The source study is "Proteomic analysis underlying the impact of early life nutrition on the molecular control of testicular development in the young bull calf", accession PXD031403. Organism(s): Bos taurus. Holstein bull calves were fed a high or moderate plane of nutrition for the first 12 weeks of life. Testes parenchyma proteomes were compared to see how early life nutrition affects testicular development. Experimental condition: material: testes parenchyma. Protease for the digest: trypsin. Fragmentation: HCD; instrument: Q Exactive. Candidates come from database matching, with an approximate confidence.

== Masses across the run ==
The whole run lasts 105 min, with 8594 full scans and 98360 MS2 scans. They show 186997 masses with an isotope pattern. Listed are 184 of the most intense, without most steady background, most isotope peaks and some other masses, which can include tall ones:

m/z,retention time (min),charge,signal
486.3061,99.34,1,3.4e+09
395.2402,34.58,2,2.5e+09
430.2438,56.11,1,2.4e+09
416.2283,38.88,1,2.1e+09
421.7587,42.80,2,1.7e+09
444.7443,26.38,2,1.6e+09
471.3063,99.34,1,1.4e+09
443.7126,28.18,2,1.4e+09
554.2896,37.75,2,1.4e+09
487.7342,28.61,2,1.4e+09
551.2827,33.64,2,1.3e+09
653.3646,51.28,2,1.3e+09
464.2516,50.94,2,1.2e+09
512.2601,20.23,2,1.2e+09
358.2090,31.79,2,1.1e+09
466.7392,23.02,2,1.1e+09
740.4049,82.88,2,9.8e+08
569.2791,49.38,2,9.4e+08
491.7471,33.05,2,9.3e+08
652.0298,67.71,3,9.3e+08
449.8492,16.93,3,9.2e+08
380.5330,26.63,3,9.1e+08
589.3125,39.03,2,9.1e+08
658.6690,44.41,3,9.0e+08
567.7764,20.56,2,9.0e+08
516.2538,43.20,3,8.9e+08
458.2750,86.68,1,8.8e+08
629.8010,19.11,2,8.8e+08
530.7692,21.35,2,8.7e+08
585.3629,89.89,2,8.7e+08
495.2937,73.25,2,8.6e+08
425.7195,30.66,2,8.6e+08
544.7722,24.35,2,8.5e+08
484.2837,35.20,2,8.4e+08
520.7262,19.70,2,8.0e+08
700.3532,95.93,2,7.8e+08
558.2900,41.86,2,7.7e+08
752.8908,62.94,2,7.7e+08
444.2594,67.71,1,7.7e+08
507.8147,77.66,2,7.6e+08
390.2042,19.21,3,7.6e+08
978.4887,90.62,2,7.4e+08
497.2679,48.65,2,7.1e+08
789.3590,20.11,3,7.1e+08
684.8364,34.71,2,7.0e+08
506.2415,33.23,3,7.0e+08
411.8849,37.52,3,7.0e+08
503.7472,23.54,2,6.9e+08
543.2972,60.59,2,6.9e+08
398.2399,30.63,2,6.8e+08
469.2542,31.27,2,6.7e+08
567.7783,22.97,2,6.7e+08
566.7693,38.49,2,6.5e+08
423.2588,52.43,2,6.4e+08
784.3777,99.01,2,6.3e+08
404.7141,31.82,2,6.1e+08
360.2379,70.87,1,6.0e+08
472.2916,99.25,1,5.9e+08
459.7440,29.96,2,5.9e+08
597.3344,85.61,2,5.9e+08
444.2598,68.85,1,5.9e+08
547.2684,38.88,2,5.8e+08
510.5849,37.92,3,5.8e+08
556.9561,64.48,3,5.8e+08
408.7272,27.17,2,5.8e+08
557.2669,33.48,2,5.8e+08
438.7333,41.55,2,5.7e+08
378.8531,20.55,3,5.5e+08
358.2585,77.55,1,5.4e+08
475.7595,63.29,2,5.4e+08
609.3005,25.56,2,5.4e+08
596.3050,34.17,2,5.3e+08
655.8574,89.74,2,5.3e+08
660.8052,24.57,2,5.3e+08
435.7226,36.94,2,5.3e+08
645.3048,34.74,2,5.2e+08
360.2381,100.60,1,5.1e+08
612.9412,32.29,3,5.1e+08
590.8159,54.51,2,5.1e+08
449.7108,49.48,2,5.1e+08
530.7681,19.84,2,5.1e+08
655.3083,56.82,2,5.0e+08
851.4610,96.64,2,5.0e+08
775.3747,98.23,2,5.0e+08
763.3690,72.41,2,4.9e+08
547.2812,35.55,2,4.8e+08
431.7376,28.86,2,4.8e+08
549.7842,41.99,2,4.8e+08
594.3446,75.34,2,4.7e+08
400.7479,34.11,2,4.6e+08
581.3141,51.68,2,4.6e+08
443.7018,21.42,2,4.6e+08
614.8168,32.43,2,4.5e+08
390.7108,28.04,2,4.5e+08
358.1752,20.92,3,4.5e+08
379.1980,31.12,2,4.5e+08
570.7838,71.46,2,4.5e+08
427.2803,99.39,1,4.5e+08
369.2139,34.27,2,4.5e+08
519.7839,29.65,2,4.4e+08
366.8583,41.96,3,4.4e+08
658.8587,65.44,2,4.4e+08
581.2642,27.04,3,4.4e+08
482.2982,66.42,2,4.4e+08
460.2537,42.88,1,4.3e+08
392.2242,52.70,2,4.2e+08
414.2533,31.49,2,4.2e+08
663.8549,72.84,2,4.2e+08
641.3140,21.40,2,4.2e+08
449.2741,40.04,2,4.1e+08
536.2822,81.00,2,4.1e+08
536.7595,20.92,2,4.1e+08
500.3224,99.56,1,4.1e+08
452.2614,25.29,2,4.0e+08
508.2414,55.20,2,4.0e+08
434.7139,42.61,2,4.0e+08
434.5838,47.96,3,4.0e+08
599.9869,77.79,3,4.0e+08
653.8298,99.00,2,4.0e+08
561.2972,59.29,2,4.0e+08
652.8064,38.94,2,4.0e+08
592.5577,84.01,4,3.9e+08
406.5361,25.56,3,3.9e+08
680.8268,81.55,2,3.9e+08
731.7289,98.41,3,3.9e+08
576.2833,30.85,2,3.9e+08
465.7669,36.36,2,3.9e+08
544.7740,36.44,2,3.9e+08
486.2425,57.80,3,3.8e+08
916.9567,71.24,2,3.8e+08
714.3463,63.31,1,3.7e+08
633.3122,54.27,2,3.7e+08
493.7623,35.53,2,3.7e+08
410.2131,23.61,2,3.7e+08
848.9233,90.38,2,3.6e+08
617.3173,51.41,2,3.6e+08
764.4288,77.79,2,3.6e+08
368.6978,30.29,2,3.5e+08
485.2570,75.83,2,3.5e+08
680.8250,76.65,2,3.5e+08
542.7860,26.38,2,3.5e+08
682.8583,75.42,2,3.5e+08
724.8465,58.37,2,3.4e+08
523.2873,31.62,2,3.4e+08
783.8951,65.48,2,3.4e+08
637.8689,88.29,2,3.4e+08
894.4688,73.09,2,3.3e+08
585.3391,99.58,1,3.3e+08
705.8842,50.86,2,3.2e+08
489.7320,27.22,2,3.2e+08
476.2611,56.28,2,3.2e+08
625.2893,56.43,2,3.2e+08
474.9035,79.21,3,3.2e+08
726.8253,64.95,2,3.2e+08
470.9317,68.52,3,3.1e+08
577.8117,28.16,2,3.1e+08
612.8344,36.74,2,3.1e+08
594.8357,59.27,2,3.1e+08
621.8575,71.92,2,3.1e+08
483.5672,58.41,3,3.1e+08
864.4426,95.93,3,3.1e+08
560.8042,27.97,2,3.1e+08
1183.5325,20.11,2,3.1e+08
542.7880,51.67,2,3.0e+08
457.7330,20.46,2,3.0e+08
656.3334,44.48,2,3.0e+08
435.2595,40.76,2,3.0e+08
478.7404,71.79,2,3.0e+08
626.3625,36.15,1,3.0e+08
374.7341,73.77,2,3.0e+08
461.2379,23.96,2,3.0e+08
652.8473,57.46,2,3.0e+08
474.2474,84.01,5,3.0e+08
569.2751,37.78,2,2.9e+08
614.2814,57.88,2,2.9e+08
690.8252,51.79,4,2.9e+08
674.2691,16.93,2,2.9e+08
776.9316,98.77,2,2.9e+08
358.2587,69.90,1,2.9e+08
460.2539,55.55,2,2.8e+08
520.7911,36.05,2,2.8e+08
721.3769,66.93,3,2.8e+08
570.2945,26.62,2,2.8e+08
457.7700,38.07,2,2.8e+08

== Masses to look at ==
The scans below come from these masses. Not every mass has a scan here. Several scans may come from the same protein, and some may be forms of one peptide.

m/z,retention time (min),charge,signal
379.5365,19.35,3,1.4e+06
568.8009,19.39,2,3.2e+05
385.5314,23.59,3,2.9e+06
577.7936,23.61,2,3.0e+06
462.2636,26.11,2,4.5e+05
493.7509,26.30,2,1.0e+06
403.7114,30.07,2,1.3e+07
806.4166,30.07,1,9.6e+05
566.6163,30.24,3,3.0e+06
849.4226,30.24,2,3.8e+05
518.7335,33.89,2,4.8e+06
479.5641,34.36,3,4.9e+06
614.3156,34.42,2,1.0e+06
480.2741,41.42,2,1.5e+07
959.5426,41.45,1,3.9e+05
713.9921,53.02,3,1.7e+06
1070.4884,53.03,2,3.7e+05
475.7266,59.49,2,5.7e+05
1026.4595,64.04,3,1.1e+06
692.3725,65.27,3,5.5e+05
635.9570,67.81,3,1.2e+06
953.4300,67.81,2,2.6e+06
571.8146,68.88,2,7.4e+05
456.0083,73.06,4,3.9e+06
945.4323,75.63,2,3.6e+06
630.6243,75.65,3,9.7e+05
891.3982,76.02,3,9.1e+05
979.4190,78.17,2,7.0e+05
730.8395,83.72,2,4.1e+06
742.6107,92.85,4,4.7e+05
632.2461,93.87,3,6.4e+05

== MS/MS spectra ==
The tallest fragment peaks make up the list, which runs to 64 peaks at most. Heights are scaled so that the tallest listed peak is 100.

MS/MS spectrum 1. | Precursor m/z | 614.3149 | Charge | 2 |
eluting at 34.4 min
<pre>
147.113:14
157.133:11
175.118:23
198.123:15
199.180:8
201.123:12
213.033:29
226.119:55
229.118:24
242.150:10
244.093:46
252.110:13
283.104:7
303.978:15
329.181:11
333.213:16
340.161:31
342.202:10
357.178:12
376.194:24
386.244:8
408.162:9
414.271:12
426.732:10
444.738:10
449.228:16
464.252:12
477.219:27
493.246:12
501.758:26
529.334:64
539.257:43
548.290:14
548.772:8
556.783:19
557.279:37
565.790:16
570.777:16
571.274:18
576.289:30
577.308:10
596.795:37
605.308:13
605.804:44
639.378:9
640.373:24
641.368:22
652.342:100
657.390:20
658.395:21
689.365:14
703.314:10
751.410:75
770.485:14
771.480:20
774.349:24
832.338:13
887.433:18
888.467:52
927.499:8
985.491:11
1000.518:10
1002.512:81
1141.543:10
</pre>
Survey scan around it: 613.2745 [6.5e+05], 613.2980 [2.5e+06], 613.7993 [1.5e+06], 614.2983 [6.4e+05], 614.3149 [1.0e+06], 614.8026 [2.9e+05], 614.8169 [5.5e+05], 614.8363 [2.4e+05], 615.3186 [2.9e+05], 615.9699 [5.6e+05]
Suggested sequence: PQNHVLYSNR
Confidence in the match: confident
Protein: Stress-induced-phosphoprotein 1 (STIP1, Q3ZBZ8)
What each peak is: 175.12 (y1), 376.19 (y3), 539.26 (y4), 652.34 (y5), 751.41 (y6), 888.47 (y7), 444.74 (y7 2+), 1002.51 (y8), 501.76 (y8 2+), 565.79 (y9 2+), 226.12 (b2), 340.16 (b3), 477.22 (b4), 576.29 (b5), 985.49 (y8-NH3), 493.25 (y8-NH3 2+), 556.78 (y9-H2O 2+), 557.28 (y9-NH3 2+), 198.12 (a2), 449.23 (a4), 548.29 (a5), 605.31 (precursor-H2O 2+), 605.80 (precursor-NH3 2+), 252.11 (internal-NH)

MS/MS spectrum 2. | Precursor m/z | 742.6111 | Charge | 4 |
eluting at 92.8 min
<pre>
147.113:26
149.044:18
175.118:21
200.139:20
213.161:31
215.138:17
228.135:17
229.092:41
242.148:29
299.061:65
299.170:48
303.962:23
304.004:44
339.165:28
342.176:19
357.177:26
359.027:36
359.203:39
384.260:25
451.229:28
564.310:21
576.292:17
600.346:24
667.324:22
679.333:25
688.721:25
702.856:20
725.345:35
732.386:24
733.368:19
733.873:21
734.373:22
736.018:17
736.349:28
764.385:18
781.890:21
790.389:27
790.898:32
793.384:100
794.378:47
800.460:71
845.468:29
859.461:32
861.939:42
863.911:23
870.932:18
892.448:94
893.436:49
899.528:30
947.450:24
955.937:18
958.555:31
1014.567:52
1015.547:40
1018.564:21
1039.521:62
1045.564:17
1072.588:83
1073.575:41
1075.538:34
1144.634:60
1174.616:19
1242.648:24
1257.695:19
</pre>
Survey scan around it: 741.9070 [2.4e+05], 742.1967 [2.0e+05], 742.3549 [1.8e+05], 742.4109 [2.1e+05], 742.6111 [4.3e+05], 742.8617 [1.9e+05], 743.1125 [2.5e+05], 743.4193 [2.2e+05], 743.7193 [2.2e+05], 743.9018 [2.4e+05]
Suggested sequence: QVHPDIGISSKAM(+15.99)SIM(+15.99)NSFVNDLFER
Confidence in the match: fairly confident
Protein: a variant or close relative of Histone H2B type 1-K (H2BC12, Q2M2T1)
What each peak is: 175.12 (y1), 451.23 (y3), 564.31 (y4), 679.33 (y5), 793.38 (y6), 892.45 (y7), 1039.52 (y8), 794.38 (y13 2+), 228.14 (b2), 734.37 (b14 2+), 790.90 (b15 2+), 781.89 (b15-H2O 2+), 200.14 (a2)

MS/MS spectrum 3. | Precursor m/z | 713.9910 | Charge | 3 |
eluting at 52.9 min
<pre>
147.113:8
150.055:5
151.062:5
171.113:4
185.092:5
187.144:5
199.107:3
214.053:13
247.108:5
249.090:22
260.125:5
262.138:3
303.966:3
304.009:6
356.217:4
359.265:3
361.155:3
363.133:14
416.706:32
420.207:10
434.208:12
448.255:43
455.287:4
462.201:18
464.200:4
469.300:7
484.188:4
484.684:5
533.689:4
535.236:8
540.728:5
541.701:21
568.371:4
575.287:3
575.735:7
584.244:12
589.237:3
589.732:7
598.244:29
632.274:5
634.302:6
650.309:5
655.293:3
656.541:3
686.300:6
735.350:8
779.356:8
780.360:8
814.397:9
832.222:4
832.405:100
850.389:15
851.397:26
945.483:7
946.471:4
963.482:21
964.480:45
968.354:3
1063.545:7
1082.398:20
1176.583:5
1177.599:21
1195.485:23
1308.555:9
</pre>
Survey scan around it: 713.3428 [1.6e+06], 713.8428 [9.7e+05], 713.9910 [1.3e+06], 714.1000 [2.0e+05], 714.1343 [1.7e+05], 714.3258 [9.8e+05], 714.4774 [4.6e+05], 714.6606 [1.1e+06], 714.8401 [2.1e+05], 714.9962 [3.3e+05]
Suggested sequence: DPTC(+57.02)AHGNDNLLPTVDGTDK
Confidence in the match: confident
Protein: Cordon-bleu WH2 repeat protein like 1 (COBLL1, A0A3Q1NNE9)
What each peak is: 147.11 (y1), 262.14 (y2), 420.21 (y4), 535.24 (y5), 634.30 (y6), 735.35 (y7), 832.41 (y8), 416.71 (y8 2+), 945.48 (y9), 968.35 (b9), 484.68 (b9 2+), 1082.40 (b10), 541.70 (b10 2+), 1195.49 (b11), 598.24 (b11 2+), 1308.56 (b12), 814.40 (y8-H2O), 589.24 (b11-H2O 2+), 589.73 (b11-NH3 2+), 185.09 (a2), 171.11 (internal-PT-CO), 199.11 (internal-PT)
Likely interfering peptide: TM(+15.99)NVLAESDPGFK, 2+, precursor 712.84. Ions: 249.09 (b2), 363.13 (b3), 448.26 (y4), 462.20 (b4), 575.29 (b5), 779.36 (y7), 850.39 (y8), 963.48 (y9), 1176.58 (y11)

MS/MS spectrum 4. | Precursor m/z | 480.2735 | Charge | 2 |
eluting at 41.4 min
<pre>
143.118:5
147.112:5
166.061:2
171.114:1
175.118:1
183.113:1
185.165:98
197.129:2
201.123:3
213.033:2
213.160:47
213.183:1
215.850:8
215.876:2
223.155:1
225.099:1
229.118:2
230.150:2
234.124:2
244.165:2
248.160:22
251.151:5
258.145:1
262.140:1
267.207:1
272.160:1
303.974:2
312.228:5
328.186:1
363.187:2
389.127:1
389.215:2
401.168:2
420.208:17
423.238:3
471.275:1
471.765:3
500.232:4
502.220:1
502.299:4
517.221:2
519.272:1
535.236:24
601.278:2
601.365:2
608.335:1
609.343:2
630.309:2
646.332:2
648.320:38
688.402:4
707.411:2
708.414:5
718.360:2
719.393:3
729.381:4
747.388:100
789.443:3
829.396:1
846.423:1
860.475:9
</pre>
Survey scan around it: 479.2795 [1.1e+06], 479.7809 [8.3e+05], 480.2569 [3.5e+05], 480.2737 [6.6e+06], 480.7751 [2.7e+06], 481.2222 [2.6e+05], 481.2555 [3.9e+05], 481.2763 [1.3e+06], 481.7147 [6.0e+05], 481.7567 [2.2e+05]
Suggested sequence: VIVLDGDTK
Confidence in the match: confident
Protein: Transketolase-like protein 1 (TKTL1, Q2NL26)
What each peak is: 147.11 (y1), 248.16 (y2), 363.19 (y3), 420.21 (y4), 535.24 (y5), 648.32 (y6), 747.39 (y7), 860.48 (y8), 213.16 (b2), 312.23 (b3), 230.15 (y2-H2O), 517.22 (y5-H2O), 630.31 (y6-H2O), 729.38 (y7-H2O), 185.17 (a2), 471.77 (precursor-NH3 2+), 201.12 (internal-LD-CO), 229.12 (internal-LD), 328.19 (internal-VLD), 401.17 (internal-LDGD)
Likely interfering peptide: GLTSVINQK, 2+, precursor 480.28. Ions: 171.11 (b2), 272.16 (b3), 389.22 (y3), 502.30 (y4), 601.37 (y5), 688.40 (y6), 789.44 (y7)

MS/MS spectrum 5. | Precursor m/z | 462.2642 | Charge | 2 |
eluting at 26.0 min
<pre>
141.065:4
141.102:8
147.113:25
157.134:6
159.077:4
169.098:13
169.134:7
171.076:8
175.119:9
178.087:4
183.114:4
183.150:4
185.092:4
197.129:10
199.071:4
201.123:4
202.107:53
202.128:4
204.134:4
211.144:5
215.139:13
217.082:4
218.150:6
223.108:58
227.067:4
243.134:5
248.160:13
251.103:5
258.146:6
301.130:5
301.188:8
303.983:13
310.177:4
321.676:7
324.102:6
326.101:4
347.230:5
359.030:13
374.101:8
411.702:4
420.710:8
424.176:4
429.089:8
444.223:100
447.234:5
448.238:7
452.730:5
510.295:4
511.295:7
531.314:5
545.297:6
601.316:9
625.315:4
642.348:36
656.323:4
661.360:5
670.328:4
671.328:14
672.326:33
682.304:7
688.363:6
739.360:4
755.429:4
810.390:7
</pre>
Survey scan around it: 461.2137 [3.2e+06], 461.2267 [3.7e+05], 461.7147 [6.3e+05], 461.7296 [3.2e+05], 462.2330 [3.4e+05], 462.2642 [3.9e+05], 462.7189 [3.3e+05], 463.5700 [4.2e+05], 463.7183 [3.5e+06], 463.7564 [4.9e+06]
Suggested sequence: APLPPAETK
Confidence in the match: confident
Protein: Cordon-bleu WH2 repeat protein like 1 (COBLL1, A0A3Q1NNE9)
What each peak is: 147.11 (y1), 248.16 (y2), 448.24 (y4), 545.30 (y5), 642.35 (y6), 321.68 (y6 2+), 755.43 (y7), 169.10 (b2), 625.32 (y6-NH3), 141.10 (a2)

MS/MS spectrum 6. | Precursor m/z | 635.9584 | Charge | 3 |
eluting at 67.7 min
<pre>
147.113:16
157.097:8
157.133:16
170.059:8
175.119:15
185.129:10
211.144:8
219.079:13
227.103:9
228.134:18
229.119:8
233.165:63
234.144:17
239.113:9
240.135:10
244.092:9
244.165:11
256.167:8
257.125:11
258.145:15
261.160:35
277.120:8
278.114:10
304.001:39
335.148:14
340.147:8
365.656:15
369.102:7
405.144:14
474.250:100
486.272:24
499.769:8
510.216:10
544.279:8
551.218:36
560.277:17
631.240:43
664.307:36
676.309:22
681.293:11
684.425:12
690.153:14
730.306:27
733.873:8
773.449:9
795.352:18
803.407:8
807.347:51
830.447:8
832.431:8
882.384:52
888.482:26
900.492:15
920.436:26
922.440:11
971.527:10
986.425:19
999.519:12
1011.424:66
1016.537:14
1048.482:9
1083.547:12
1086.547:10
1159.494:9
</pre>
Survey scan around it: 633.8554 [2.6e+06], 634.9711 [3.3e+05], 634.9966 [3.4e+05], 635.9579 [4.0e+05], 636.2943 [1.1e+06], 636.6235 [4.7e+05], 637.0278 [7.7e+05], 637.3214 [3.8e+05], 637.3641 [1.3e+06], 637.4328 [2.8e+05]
Suggested sequence: AM(+15.99)ADPEVQQIMSDPAMR
Confidence in the match: confident
Protein: Stress-induced-phosphoprotein 1 (STIP1, Q3ZBZ8)
What each peak is: 175.12 (y1), 474.25 (y4), 676.31 (y6), 807.35 (y7), 920.44 (y8), 1048.48 (y9), 219.08 (b2), 405.14 (b4), 631.24 (b6), 730.31 (b7), 986.43 (b9)
Likely interfering peptide: GVVQDLQQAVSK, 2+, precursor 636.35. Ions: 147.11 (y1), 157.10 (b2), 234.14 (y2), 256.17 (b3), 773.45 (y7), 888.48 (y8), 1016.54 (y9)

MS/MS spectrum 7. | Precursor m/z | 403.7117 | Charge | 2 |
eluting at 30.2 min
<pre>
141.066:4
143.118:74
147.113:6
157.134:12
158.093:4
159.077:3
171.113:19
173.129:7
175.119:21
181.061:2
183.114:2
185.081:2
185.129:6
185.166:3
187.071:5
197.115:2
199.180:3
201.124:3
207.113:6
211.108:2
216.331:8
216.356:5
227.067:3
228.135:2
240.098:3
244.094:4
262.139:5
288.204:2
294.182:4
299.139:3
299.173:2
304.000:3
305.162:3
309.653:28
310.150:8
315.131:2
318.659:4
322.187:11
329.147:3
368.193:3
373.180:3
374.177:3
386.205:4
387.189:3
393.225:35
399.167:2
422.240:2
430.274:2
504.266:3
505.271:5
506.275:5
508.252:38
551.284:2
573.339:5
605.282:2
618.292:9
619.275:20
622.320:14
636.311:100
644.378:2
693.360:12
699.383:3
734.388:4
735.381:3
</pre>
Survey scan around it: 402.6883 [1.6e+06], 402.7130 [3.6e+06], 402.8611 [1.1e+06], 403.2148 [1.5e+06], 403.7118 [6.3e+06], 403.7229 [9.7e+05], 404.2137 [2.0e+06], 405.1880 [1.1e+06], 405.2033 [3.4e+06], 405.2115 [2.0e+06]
Suggested sequence: AVQDAFR
Confidence in the match: confident
Protein: Dipeptidyl peptidase 2 (DPP7, A6QNX2)
What each peak is: 175.12 (y1), 322.19 (y2), 393.23 (y3), 508.25 (y4), 636.31 (y5), 318.66 (y5 2+), 735.38 (y6), 368.19 (y6 2+), 171.11 (b2), 299.17 (b3), 158.09 (y1-NH3), 305.16 (y2-NH3), 309.65 (y5-H2O 2+), 143.12 (a2), 159.08 (internal-DA-CO), 187.07 (internal-DA), 228.14 (internal-VQ), 244.09 (internal-QD), 315.13 (internal-QDA)

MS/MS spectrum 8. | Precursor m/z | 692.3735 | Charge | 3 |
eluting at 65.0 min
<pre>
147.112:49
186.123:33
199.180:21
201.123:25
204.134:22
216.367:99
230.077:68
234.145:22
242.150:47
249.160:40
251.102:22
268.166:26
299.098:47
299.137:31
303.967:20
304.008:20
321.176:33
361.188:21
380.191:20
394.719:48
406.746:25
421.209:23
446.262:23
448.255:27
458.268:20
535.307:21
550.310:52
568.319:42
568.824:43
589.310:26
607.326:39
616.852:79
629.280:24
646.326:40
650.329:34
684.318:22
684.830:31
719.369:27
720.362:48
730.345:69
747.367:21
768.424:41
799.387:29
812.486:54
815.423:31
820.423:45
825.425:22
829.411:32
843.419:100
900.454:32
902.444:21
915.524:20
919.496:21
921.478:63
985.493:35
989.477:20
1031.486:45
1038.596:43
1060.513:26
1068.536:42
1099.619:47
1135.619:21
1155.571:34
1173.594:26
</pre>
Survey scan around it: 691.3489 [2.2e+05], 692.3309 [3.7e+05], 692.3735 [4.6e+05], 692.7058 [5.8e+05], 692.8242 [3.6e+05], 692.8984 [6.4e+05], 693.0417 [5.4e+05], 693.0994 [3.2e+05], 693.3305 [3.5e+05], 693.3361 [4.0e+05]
Suggested sequence: EVERDTIPPPEPALSPLSK
Confidence in the match: fairly confident
Protein: Cordon-bleu WH2 repeat protein like 1 (COBLL1, A0A3Q1NNE9)
What each peak is: 147.11 (y1), 234.15 (y2), 812.49 (y8), 406.75 (y8 2+), 1038.60 (y10), 1135.62 (y11), 568.32 (y11 2+), 616.85 (y12 2+), 629.28 (b5), 730.35 (b6), 843.42 (b7), 921.48 (b17 2+), 825.43 (b7-H2O), 201.12 (a2), 815.42 (a7), 421.21 (internal-PPPE), 568.82 (y11 2+ M+1)
Likely interfering peptide: NDSFTTC(+57.02)IELGK, 2+, precursor 692.83. Ions: 204.13 (y2), 230.08 (b2), 446.26 (y4), 719.37 (y6), 820.42 (y7), 1068.54 (y9), 1155.57 (y10)

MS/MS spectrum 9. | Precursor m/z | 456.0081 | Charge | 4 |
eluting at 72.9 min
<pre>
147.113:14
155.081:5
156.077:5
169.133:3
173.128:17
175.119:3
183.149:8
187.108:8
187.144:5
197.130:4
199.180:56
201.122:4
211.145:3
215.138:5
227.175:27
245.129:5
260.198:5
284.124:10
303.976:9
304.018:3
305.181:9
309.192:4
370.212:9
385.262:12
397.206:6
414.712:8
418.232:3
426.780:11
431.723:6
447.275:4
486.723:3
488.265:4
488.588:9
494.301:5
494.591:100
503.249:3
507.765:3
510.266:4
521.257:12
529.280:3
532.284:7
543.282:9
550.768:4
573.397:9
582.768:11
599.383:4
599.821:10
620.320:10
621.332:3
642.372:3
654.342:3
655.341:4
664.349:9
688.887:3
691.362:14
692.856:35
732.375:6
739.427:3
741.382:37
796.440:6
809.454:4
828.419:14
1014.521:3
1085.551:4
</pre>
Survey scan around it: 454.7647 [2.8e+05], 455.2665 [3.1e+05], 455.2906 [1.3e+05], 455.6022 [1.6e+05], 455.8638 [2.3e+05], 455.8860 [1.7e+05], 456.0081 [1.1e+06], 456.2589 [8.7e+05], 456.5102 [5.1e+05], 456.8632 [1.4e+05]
Suggested sequence: LLLPGELAK(+58.01)HAVSEGTK
Confidence in the match: leaning
Protein: Histone H2B type 1-K (H2BC12, Q2M2T1) (or a close relative), if the peptide is right
What each peak is: 147.11 (y1), 305.18 (y3), 521.26 (y5), 620.32 (y6), 691.36 (y7), 828.42 (y8), 414.71 (y8 2+), 1014.52 (y9), 507.77 (y9 2+), 1085.55 (y10), 543.28 (y10 2+), 599.82 (y11 2+), 664.35 (y12 2+), 692.86 (y13 2+), 741.38 (y14 2+), 494.59 (y14 3+), 532.28 (y15 3+), 227.18 (b2), 503.25 (y5-H2O), 655.34 (y12-H2O 2+), 732.38 (y14-H2O 2+), 642.37 (b12-NH3 2+), 199.18 (a2), 155.08 (internal-PG), 183.15 (internal-LP-CO), 187.11 (internal-VS), 211.15 (internal-LP), 284.12 (internal-PGE), 397.21 (internal-LPGE), 654.34 (internal-PGELAK(+58.01))

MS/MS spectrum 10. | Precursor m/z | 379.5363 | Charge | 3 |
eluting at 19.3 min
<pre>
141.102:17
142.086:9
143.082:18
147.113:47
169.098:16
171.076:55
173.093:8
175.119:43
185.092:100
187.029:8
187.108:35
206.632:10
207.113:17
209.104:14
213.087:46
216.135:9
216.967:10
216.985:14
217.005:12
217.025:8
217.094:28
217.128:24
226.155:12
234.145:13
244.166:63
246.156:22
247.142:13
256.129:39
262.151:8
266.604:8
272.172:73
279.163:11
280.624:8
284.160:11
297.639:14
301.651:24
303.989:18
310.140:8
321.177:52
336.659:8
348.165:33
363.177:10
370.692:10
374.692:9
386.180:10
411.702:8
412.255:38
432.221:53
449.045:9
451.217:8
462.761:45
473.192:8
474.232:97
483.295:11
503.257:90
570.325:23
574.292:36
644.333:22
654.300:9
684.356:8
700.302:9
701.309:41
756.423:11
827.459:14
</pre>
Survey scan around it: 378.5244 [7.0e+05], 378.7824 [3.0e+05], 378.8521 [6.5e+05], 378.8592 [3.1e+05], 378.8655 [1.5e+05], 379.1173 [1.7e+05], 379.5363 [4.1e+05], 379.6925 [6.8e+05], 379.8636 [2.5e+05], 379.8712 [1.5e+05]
Suggested sequence: PDPSK(+42.01)SAPAPK
Confidence in the match: fairly confident
Protein: a variant or close relative of Histone H2B type 1-K (H2BC12, Q2M2T1)
What each peak is: 147.11 (y1), 244.17 (y2), 412.26 (y4), 206.63 (y4 2+), 483.30 (y5), 570.33 (y6), 827.46 (y8), 462.76 (y9 2+), 213.09 (b2), 310.14 (b3), 363.18 (b7 2+), 411.70 (b8 2+), 226.16 (y2-H2O), 185.09 (a2), 256.13 (internal-SAP)

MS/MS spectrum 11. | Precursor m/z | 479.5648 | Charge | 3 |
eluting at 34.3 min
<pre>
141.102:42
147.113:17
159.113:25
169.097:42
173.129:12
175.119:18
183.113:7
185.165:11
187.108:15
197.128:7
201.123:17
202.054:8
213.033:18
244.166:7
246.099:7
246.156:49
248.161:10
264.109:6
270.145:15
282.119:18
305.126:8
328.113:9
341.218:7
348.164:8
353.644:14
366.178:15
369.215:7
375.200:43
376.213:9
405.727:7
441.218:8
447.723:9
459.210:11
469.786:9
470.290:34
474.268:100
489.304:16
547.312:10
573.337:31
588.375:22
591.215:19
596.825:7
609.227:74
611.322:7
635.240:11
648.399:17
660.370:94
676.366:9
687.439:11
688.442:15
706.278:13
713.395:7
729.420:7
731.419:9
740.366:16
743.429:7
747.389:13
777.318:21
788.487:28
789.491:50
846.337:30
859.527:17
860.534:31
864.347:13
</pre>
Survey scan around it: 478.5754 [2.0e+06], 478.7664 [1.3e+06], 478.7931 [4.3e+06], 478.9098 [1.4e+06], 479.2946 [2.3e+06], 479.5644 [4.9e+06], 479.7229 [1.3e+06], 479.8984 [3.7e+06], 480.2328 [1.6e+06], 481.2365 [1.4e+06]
Suggested sequence: GSHPDDPASVVEAR
Confidence in the match: confident
Protein: Dipeptidyl peptidase 2 (DPP7, A6QNX2)
What each peak is: 175.12 (y1), 246.16 (y2), 375.20 (y3), 474.27 (y4), 573.34 (y5), 660.37 (y6), 282.12 (b3), 609.23 (b6), 706.28 (b7), 353.64 (b7 2+), 777.32 (b8), 864.35 (b9), 713.40 (y7-H2O), 405.73 (y8-H2O 2+), 264.11 (b3-H2O), 591.22 (b6-H2O), 846.34 (b9-H2O), 141.10 (internal-PA-CO), 159.11 (internal-SV-CO), 169.10 (internal-PA), 187.11 (internal-SV), 328.11 (internal-PDD)

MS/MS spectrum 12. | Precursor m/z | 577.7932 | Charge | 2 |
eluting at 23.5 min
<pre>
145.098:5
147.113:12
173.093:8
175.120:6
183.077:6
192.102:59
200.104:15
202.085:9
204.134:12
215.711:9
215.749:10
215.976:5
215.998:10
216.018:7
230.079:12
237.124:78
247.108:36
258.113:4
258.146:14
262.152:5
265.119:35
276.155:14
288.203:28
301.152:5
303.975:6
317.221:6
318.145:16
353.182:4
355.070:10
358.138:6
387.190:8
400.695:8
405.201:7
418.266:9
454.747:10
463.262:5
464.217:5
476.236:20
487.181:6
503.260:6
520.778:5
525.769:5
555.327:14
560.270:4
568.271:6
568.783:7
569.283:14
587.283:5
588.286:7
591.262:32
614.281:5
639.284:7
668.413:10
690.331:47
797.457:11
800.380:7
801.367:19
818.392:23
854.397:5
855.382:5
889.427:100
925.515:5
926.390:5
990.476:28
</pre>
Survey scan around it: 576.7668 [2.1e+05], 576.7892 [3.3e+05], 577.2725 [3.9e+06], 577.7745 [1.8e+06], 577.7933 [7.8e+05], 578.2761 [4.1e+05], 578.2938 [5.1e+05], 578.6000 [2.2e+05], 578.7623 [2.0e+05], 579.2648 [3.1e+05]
Suggested sequence: NDQEIHTLGK
Confidence in the match: confident
Protein: Cordon-bleu WH2 repeat protein like 1 (COBLL1, A0A3Q1NNE9)
What each peak is: 147.11 (y1), 204.13 (y2), 317.22 (y3), 418.27 (y4), 555.33 (y5), 668.41 (y6), 797.46 (y7), 925.52 (y8), 463.26 (y8 2+), 520.78 (y9 2+), 230.08 (b2), 358.14 (b3), 487.18 (b4), 476.24 (b8 2+), 454.75 (y8-NH3 2+), 990.48 (b9-H2O), 202.09 (a2), 569.28 (precursor-NH3 2+)
Likely interfering peptide: YTAQVDAEEK, 2+, precursor 577.27. Ions: 265.12 (b2), 276.16 (y2), 405.20 (y3), 464.22 (b4), 591.26 (y5), 690.33 (y6), 818.39 (y7), 889.43 (y8)

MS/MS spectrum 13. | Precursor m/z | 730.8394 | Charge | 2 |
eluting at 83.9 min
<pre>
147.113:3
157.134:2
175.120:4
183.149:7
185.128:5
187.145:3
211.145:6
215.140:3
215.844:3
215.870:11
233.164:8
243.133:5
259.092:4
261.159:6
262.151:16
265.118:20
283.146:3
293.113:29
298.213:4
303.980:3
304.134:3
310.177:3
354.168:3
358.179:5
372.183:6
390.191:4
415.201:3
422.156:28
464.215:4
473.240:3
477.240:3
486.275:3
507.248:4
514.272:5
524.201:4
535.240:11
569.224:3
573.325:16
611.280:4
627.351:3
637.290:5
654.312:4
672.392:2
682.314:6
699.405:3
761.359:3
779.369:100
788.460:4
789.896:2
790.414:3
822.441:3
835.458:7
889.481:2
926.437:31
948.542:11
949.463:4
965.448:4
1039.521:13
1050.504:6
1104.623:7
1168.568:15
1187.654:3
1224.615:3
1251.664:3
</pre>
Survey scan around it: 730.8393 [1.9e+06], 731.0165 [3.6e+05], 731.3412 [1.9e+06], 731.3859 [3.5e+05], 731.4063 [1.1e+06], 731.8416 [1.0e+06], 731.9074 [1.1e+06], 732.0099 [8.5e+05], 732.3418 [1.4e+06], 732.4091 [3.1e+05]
Suggested sequence: YEELFPAFSDSR
Confidence in the match: confident
Protein: Alpha-soluble NSF attachment protein (NAPA, P81125)
What each peak is: 175.12 (y1), 262.15 (y2), 464.22 (y4), 611.28 (y5), 390.19 (y7 2+), 926.44 (y8), 1039.52 (y9), 1168.57 (y10), 293.11 (b2), 422.16 (b3), 535.24 (b4), 682.31 (b5), 779.37 (b6), 761.36 (b6-H2O), 265.12 (a2), 507.25 (a4), 654.31 (a5), 215.14 (internal-EL-CO), 233.16 (internal-LF-CO), 243.13 (internal-EL), 259.09 (internal-EE), 261.16 (internal-LF)

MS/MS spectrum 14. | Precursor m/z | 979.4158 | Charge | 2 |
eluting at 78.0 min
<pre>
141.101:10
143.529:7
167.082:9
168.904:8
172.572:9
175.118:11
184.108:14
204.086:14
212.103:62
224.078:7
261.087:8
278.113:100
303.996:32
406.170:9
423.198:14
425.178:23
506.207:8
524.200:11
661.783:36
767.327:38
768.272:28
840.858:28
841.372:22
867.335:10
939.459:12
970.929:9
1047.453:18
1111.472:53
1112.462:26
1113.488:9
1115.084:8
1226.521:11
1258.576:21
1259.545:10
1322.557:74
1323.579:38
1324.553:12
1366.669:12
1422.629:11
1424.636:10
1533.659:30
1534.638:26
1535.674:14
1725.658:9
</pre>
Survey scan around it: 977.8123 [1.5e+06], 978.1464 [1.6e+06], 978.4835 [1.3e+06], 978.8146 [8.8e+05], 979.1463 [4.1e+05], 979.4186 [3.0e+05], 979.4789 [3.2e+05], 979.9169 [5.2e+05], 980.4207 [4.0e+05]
Suggested sequence: YNFPNPNPFVEDDM(+15.99)DK
Confidence in the match: fairly confident
Protein: Eukaryotic translation initiation factor 3 subunit D (EIF3D, Q3T122)
What each peak is: 524.20 (y4), 768.27 (y6), 867.34 (y7), 1111.47 (y9), 1322.56 (y11), 661.78 (y11 2+), 1533.66 (y13), 767.33 (y13 2+), 840.86 (y14 2+), 278.11 (b2), 425.18 (b3), 261.09 (b2-NH3), 184.11 (internal-PN-CO), 212.10 (internal-PN), 423.20 (internal-PNPN)

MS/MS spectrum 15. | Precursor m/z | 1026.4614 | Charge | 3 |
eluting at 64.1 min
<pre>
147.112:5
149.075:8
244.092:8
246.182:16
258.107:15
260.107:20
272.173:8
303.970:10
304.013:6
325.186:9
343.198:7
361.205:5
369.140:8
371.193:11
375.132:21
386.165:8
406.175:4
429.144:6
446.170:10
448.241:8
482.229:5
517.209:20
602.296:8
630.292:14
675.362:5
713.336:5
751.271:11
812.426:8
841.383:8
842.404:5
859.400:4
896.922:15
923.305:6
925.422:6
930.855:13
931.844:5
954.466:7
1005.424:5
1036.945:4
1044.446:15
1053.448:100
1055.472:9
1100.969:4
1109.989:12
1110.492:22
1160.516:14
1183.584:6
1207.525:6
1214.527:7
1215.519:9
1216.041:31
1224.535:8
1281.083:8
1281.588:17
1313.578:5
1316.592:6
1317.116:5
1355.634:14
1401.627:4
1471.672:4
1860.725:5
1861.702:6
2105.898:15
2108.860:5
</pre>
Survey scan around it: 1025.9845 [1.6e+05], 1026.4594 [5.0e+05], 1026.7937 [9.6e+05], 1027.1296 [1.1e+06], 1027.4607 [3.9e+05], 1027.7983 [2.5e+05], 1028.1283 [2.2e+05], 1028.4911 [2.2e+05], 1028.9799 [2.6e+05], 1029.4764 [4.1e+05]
Suggested sequence: MQDAAIQTIPSC(+57.02)GSFDGDQQDHNLSDVK
Confidence in the match: confident
Protein: Cordon-bleu WH2 repeat protein like 1 (COBLL1, A0A3Q1NNE9)
What each peak is: 147.11 (y1), 246.18 (y2), 361.21 (y3), 448.24 (y4), 675.36 (y6), 812.43 (y7), 1183.58 (y10), 1355.63 (y12), 2105.90 (y19), 1053.45 (y19 2+), 1109.99 (y20 2+), 1160.52 (y21 2+), 1224.54 (y22 2+), 1281.08 (y23 2+), 260.11 (b2), 375.13 (b3), 446.17 (b4), 517.21 (b5), 630.29 (b6), 859.40 (b8), 1316.59 (b12), 343.20 (y3-H2O), 1281.59 (y11-NH3), 1044.45 (y19-H2O 2+), 1100.97 (y20-H2O 2+), 1215.52 (y22-H2O 2+), 1216.04 (y22-NH3 2+), 429.14 (b4-NH3), 841.38 (b8-H2O), 954.47 (b9-H2O), 602.30 (a6), 244.09 (internal-QD), 258.11 (internal-DAA), 371.19 (internal-DAAI), 386.17 (internal-QDAA), 1110.49 (y20 2+ M+1)

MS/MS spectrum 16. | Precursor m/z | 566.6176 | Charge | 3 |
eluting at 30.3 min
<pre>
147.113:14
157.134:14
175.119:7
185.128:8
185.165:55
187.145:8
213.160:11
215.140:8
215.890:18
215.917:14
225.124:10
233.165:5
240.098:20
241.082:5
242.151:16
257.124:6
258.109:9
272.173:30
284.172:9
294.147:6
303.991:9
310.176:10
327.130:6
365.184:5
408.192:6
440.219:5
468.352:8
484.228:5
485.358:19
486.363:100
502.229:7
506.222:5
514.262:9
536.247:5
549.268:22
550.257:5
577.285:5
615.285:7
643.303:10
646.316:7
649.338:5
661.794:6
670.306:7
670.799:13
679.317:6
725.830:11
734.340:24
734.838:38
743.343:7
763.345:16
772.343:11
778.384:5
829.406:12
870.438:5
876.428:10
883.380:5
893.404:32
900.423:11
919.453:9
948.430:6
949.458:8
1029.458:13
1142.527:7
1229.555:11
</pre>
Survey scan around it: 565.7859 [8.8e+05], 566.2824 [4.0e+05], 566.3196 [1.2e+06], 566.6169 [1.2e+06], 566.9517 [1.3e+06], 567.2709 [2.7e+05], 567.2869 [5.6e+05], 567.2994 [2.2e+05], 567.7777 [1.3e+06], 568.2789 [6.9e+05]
Suggested sequence: VIQQSLEQEETEHK
Confidence in the match: confident
Protein: Rho-associated protein kinase 2 (ROCK2, Q28021)
What each peak is: 147.11 (y1), 284.17 (y2), 514.26 (y4), 643.30 (y5), 772.34 (y6), 900.42 (y7), 1029.46 (y8), 1142.53 (y9), 1229.56 (y10), 615.29 (y10 2+), 679.32 (y11 2+), 743.34 (y12 2+), 213.16 (b2), 883.38 (y7-NH3), 506.22 (y8-H2O 2+), 670.31 (y11-H2O 2+), 670.80 (y11-NH3 2+), 734.34 (y12-H2O 2+), 734.84 (y12-NH3 2+), 185.17 (a2)

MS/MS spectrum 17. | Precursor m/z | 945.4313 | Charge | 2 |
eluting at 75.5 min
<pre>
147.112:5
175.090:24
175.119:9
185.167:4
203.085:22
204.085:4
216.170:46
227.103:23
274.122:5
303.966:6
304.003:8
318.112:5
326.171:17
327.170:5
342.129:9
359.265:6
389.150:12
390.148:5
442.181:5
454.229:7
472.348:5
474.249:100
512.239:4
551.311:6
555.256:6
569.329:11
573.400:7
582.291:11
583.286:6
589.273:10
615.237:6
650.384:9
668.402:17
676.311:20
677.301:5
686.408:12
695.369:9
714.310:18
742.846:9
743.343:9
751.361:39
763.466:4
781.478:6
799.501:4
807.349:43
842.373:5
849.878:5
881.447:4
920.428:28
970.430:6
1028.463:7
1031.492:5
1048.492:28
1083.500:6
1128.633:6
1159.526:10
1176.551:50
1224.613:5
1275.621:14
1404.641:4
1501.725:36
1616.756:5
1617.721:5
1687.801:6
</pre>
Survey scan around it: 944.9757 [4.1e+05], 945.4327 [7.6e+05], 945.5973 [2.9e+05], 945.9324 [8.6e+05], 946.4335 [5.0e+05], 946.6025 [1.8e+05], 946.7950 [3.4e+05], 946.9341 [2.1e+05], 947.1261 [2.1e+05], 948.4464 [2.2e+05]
Compared with scan 6, the neutral mass is about 16.01 Da lighter. Recurring here: that scan's y1, y4, y6, y7, y8 and y9. Shifted by that mass: scan 6's b6 to 615.24, b7 to 714.31, b9 to 970.43.
Suggested sequence: AMADPEVQQIMSDPAMR
Confidence in the match: confident
Protein: Stress-induced-phosphoprotein 1 (STIP1, Q3ZBZ8)
What each peak is: 175.12 (y1), 474.25 (y4), 589.27 (y5), 676.31 (y6), 807.35 (y7), 920.43 (y8), 1048.49 (y9), 1176.55 (y10), 1275.62 (y11), 1404.64 (y12), 1501.73 (y13), 751.36 (y13 2+), 1616.76 (y14), 1687.80 (y15), 203.09 (b2), 274.12 (b3), 389.15 (b4), 615.24 (b6), 714.31 (b7), 842.37 (b8), 970.43 (b9), 1083.50 (b10), 1159.53 (y10-NH3), 742.85 (y13-NH3 2+), 175.09 (a2), 227.10 (internal-PE), 318.11 (internal-MAD), 326.17 (internal-PEV), 342.13 (internal-DPE), 454.23 (internal-PEVQ), 582.29 (internal-PEVQQ), 695.37 (internal-PEVQQI), 743.34 (y13-NH3 2+ M+1)

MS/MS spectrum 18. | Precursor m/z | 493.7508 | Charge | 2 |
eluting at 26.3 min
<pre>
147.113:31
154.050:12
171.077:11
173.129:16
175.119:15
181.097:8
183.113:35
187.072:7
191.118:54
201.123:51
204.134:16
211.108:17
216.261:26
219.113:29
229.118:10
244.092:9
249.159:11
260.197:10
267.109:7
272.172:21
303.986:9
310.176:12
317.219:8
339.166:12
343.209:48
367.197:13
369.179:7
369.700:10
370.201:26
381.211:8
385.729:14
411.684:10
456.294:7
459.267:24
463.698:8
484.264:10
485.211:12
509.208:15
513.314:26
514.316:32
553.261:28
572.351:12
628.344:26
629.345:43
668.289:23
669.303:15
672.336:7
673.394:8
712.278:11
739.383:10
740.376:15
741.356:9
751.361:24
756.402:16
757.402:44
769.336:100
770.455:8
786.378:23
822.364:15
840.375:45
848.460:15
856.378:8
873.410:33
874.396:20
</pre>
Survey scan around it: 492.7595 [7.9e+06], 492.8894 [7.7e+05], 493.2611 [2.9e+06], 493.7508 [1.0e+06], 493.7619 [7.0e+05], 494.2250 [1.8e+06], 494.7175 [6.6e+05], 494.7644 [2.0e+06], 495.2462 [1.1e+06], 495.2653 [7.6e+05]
Suggested sequence: LSNYQAYK
Confidence in the match: confident
Protein: Cordon-bleu WH2 repeat protein like 1 (COBLL1, A0A3Q1NNE9)
What each peak is: 147.11 (y1), 310.18 (y2), 381.21 (y3), 672.34 (y5), 786.38 (y6), 873.41 (y7), 201.12 (b2), 856.38 (y7-NH3), 183.11 (b2-H2O), 173.13 (a2)

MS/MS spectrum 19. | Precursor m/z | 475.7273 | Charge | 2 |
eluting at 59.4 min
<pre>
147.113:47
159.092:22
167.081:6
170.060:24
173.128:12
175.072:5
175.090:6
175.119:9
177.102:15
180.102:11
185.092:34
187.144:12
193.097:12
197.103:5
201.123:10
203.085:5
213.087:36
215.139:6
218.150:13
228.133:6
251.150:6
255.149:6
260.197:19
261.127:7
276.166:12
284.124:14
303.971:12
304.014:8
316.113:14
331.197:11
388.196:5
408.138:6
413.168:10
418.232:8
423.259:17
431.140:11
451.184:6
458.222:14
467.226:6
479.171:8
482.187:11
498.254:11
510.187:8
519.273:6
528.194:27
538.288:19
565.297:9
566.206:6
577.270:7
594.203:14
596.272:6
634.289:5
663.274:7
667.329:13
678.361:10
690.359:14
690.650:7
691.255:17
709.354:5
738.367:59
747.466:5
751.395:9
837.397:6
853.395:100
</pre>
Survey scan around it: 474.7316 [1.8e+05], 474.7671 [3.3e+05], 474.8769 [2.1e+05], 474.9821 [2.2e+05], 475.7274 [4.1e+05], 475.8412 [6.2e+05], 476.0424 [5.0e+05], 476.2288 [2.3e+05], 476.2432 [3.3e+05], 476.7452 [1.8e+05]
Suggested sequence: (-17.03)-QTYEEGLK
Confidence in the match: fairly confident
Protein: Stress-induced-phosphoprotein 1 (STIP1, Q3ZBZ8)
What each peak is: 147.11 (y1), 260.20 (y2), 738.37 (y6), 213.09 (b2), 691.26 (b6), 185.09 (a2), 316.11 (internal-EEG)

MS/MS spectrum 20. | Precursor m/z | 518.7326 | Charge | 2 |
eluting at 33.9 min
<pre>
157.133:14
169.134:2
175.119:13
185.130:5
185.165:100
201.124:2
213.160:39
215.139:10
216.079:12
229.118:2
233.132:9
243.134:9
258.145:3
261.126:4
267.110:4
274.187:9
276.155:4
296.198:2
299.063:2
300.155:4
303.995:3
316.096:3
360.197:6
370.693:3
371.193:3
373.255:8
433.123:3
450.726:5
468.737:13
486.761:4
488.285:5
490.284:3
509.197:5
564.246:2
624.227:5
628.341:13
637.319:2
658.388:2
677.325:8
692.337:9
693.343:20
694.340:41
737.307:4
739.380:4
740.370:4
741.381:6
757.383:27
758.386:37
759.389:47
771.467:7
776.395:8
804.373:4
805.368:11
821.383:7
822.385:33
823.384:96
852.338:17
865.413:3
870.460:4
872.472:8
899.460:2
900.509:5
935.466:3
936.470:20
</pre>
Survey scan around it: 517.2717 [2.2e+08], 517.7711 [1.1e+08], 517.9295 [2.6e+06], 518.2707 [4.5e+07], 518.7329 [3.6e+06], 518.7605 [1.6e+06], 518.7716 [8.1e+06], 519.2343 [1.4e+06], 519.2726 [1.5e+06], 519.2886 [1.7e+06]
Suggested sequence: ALDLDSN(+0.98)C(+57.02)K
Confidence in the match: doubtful
Protein: Stress-induced-phosphoprotein 1 (STIP1, Q3ZBZ8), if the peptide is right
What each peak is: 509.20 (y4), 624.23 (y5), 737.31 (y6), 852.34 (y7), 185.13 (b2), 300.16 (b3), 157.13 (a2)

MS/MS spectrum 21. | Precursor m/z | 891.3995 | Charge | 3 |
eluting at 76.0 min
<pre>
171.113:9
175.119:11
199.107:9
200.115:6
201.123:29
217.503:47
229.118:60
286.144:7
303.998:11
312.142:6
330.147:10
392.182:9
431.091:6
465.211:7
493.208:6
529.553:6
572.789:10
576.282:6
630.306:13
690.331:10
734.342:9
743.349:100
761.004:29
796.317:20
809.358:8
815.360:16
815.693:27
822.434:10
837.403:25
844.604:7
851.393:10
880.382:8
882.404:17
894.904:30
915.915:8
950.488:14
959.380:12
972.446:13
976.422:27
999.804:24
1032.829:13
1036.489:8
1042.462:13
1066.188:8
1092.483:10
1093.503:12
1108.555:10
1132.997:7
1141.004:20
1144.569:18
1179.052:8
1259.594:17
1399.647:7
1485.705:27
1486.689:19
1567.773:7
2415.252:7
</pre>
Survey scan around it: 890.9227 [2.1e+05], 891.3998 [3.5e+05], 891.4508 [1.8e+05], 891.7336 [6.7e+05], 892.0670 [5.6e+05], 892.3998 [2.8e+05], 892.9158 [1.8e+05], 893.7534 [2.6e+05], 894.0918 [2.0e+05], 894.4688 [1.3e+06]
Suggested sequence: VEYPTMYSTDPEN(+0.98)GHIFNC(+57.02)IQR
Confidence in the match: confident
Protein: Glutathione S-transferase 3, mitochondrial (MGST3, Q3T100)
What each peak is: 175.12 (y1), 690.33 (y5), 837.40 (y6), 950.49 (y7), 1144.57 (y9), 572.79 (y9 2+), 1259.59 (y10), 630.31 (y10 2+), 1485.71 (y12), 743.35 (y12 2+), 851.39 (y14 2+), 894.90 (y15 2+), 1092.48 (y18 2+), 1141.00 (y19 2+), 761.00 (y19 3+), 815.36 (y20 3+), 229.12 (b2), 392.18 (b3), 734.34 (y12-H2O 2+), 201.12 (a2), 171.11 (internal-PT-CO), 199.11 (internal-PT), 330.15 (internal-PTM), 493.21 (internal-YPTM), 815.69 (y20 3+ M+1)

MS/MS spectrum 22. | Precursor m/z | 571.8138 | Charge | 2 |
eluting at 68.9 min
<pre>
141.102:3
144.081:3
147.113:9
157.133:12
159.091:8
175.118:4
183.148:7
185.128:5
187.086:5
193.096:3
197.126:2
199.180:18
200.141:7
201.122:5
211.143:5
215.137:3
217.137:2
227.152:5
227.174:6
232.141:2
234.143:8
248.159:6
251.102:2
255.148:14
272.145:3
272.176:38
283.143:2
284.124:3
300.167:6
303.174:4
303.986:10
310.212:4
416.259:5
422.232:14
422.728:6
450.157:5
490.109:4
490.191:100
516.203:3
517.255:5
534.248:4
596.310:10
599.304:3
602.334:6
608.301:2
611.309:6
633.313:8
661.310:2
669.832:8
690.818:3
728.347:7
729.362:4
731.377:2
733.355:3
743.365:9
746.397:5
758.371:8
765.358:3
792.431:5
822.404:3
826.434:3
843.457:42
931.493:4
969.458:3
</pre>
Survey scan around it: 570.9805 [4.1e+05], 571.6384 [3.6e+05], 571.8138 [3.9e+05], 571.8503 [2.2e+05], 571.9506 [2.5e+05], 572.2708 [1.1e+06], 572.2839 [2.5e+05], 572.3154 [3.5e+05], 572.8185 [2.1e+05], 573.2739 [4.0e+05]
Suggested sequence: WIPLVNGDTK
Confidence in the match: confident
Protein: Mitochondrial Rho GTPase 2 (RHOT2, Q5E9M9)
What each peak is: 147.11 (y1), 248.16 (y2), 534.25 (y5), 633.31 (y6), 746.40 (y7), 843.46 (y8), 422.23 (y8 2+), 300.17 (b2), 729.36 (y7-NH3), 826.43 (y8-NH3), 272.18 (a2), 310.21 (internal-PLV), 159.09 (imm W)
Likely interfering peptide: ALANM(+15.99)HESLEWLAGR, 3+, precursor 571.95. Ions: 175.12 (y1), 185.13 (b2), 232.14 (y2), 303.17 (y3), 416.26 (y4), 602.33 (y5), 731.38 (y6), 931.49 (y8)

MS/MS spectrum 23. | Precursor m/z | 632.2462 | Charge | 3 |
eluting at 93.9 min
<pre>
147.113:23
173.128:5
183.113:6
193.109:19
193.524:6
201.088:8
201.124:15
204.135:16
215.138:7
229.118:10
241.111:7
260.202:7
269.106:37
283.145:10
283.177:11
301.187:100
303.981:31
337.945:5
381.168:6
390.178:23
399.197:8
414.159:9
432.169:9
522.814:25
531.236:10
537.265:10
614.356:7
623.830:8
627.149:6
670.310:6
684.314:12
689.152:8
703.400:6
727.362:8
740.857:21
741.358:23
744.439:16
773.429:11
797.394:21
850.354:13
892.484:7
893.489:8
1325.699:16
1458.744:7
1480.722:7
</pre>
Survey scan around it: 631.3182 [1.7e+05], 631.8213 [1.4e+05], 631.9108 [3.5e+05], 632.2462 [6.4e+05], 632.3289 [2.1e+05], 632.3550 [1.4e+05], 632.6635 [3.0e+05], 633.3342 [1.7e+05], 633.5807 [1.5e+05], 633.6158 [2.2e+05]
Suggested sequence: no confident match

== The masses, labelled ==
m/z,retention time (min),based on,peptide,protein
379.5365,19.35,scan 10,PDPSK(+42.01)SAPAPK,a variant or close relative of H2BC12
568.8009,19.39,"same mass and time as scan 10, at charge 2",PDPSK(+42.01)SAPAPK,a variant or close relative of H2BC12
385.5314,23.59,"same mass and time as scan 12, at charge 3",NDQEIHTLGK,COBLL1
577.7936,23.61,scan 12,NDQEIHTLGK,COBLL1
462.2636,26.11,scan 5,APLPPAETK,COBLL1
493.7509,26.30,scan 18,LSNYQAYK,COBLL1
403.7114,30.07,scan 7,AVQDAFR,DPP7
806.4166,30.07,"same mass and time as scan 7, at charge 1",AVQDAFR,DPP7
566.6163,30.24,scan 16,VIQQSLEQEETEHK,ROCK2
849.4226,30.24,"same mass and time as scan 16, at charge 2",VIQQSLEQEETEHK,ROCK2
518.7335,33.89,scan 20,ALDLDSN(+0.98)C(+57.02)K (only a guess),"STIP1, if the peptide is right"
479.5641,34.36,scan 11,GSHPDDPASVVEAR,DPP7
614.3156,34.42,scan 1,PQNHVLYSNR,STIP1
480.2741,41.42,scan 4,VIVLDGDTK,TKTL1
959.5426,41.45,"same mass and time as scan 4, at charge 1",VIVLDGDTK,TKTL1
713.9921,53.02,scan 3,DPTC(+57.02)AHGNDNLLPTVDGTDK,COBLL1
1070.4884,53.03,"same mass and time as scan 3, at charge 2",DPTC(+57.02)AHGNDNLLPTVDGTDK,COBLL1
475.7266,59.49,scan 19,(-17.03)-QTYEEGLK,STIP1
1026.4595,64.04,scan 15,MQDAAIQTIPSC(+57.02)GSFDGDQQDHNLSDVK,COBLL1
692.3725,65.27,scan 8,EVERDTIPPPEPALSPLSK,COBLL1
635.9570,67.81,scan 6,AM(+15.99)ADPEVQQIMSDPAMR,STIP1
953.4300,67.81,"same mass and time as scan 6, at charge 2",AM(+15.99)ADPEVQQIMSDPAMR,STIP1
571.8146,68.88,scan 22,WIPLVNGDTK,RHOT2
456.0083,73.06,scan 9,LLLPGELAK(+58.01)HAVSEGTK (uncertain),"H2BC12 (or a close relative), if the peptide is right"
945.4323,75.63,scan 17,AMADPEVQQIMSDPAMR,STIP1
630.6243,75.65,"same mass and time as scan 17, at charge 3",AMADPEVQQIMSDPAMR,STIP1
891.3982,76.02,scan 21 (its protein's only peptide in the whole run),VEYPTMYSTDPEN(+0.98)GHIFNC(+57.02)IQR,MGST3 (rests on one peptide)
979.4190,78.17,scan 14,YNFPNPNPFVEDDM(+15.99)DK,EIF3D
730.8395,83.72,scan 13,YEELFPAFSDSR,NAPA
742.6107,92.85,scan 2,QVHPDIGISSKAM(+15.99)SIM(+15.99)NSFVNDLFER,a variant or close relative of H2BC12
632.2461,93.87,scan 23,no label,-

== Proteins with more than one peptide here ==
- Scans 1, 6, 17 and 19: 3 peptides of Stress-induced-phosphoprotein 1 (STIP1, Q3ZBZ8). These scans cover residues 35-44, 93-100 and 489-505 of its 543 residues. Scan 20 may belong here too.
- Scans 2 and 10: 2 peptides of Histone H2B type 1-K (H2BC12, Q2M2T1) or of its close relatives. Scan 9 may belong here too.
- Scans 3, 5, 8, 12, 15 and 18: 6 peptides of Cordon-bleu WH2 repeat protein like 1 (COBLL1, A0A3Q1NNE9). These scans cover residues 49-57, 639-646, 678-705, 754-773, 836-845 and 980-998 of its 1213 residues.
- Scans 7 and 11: 2 peptides of Dipeptidyl peptidase 2 (DPP7, A6QNX2). These scans cover residues 224-230 and 454-467 of its 488 residues.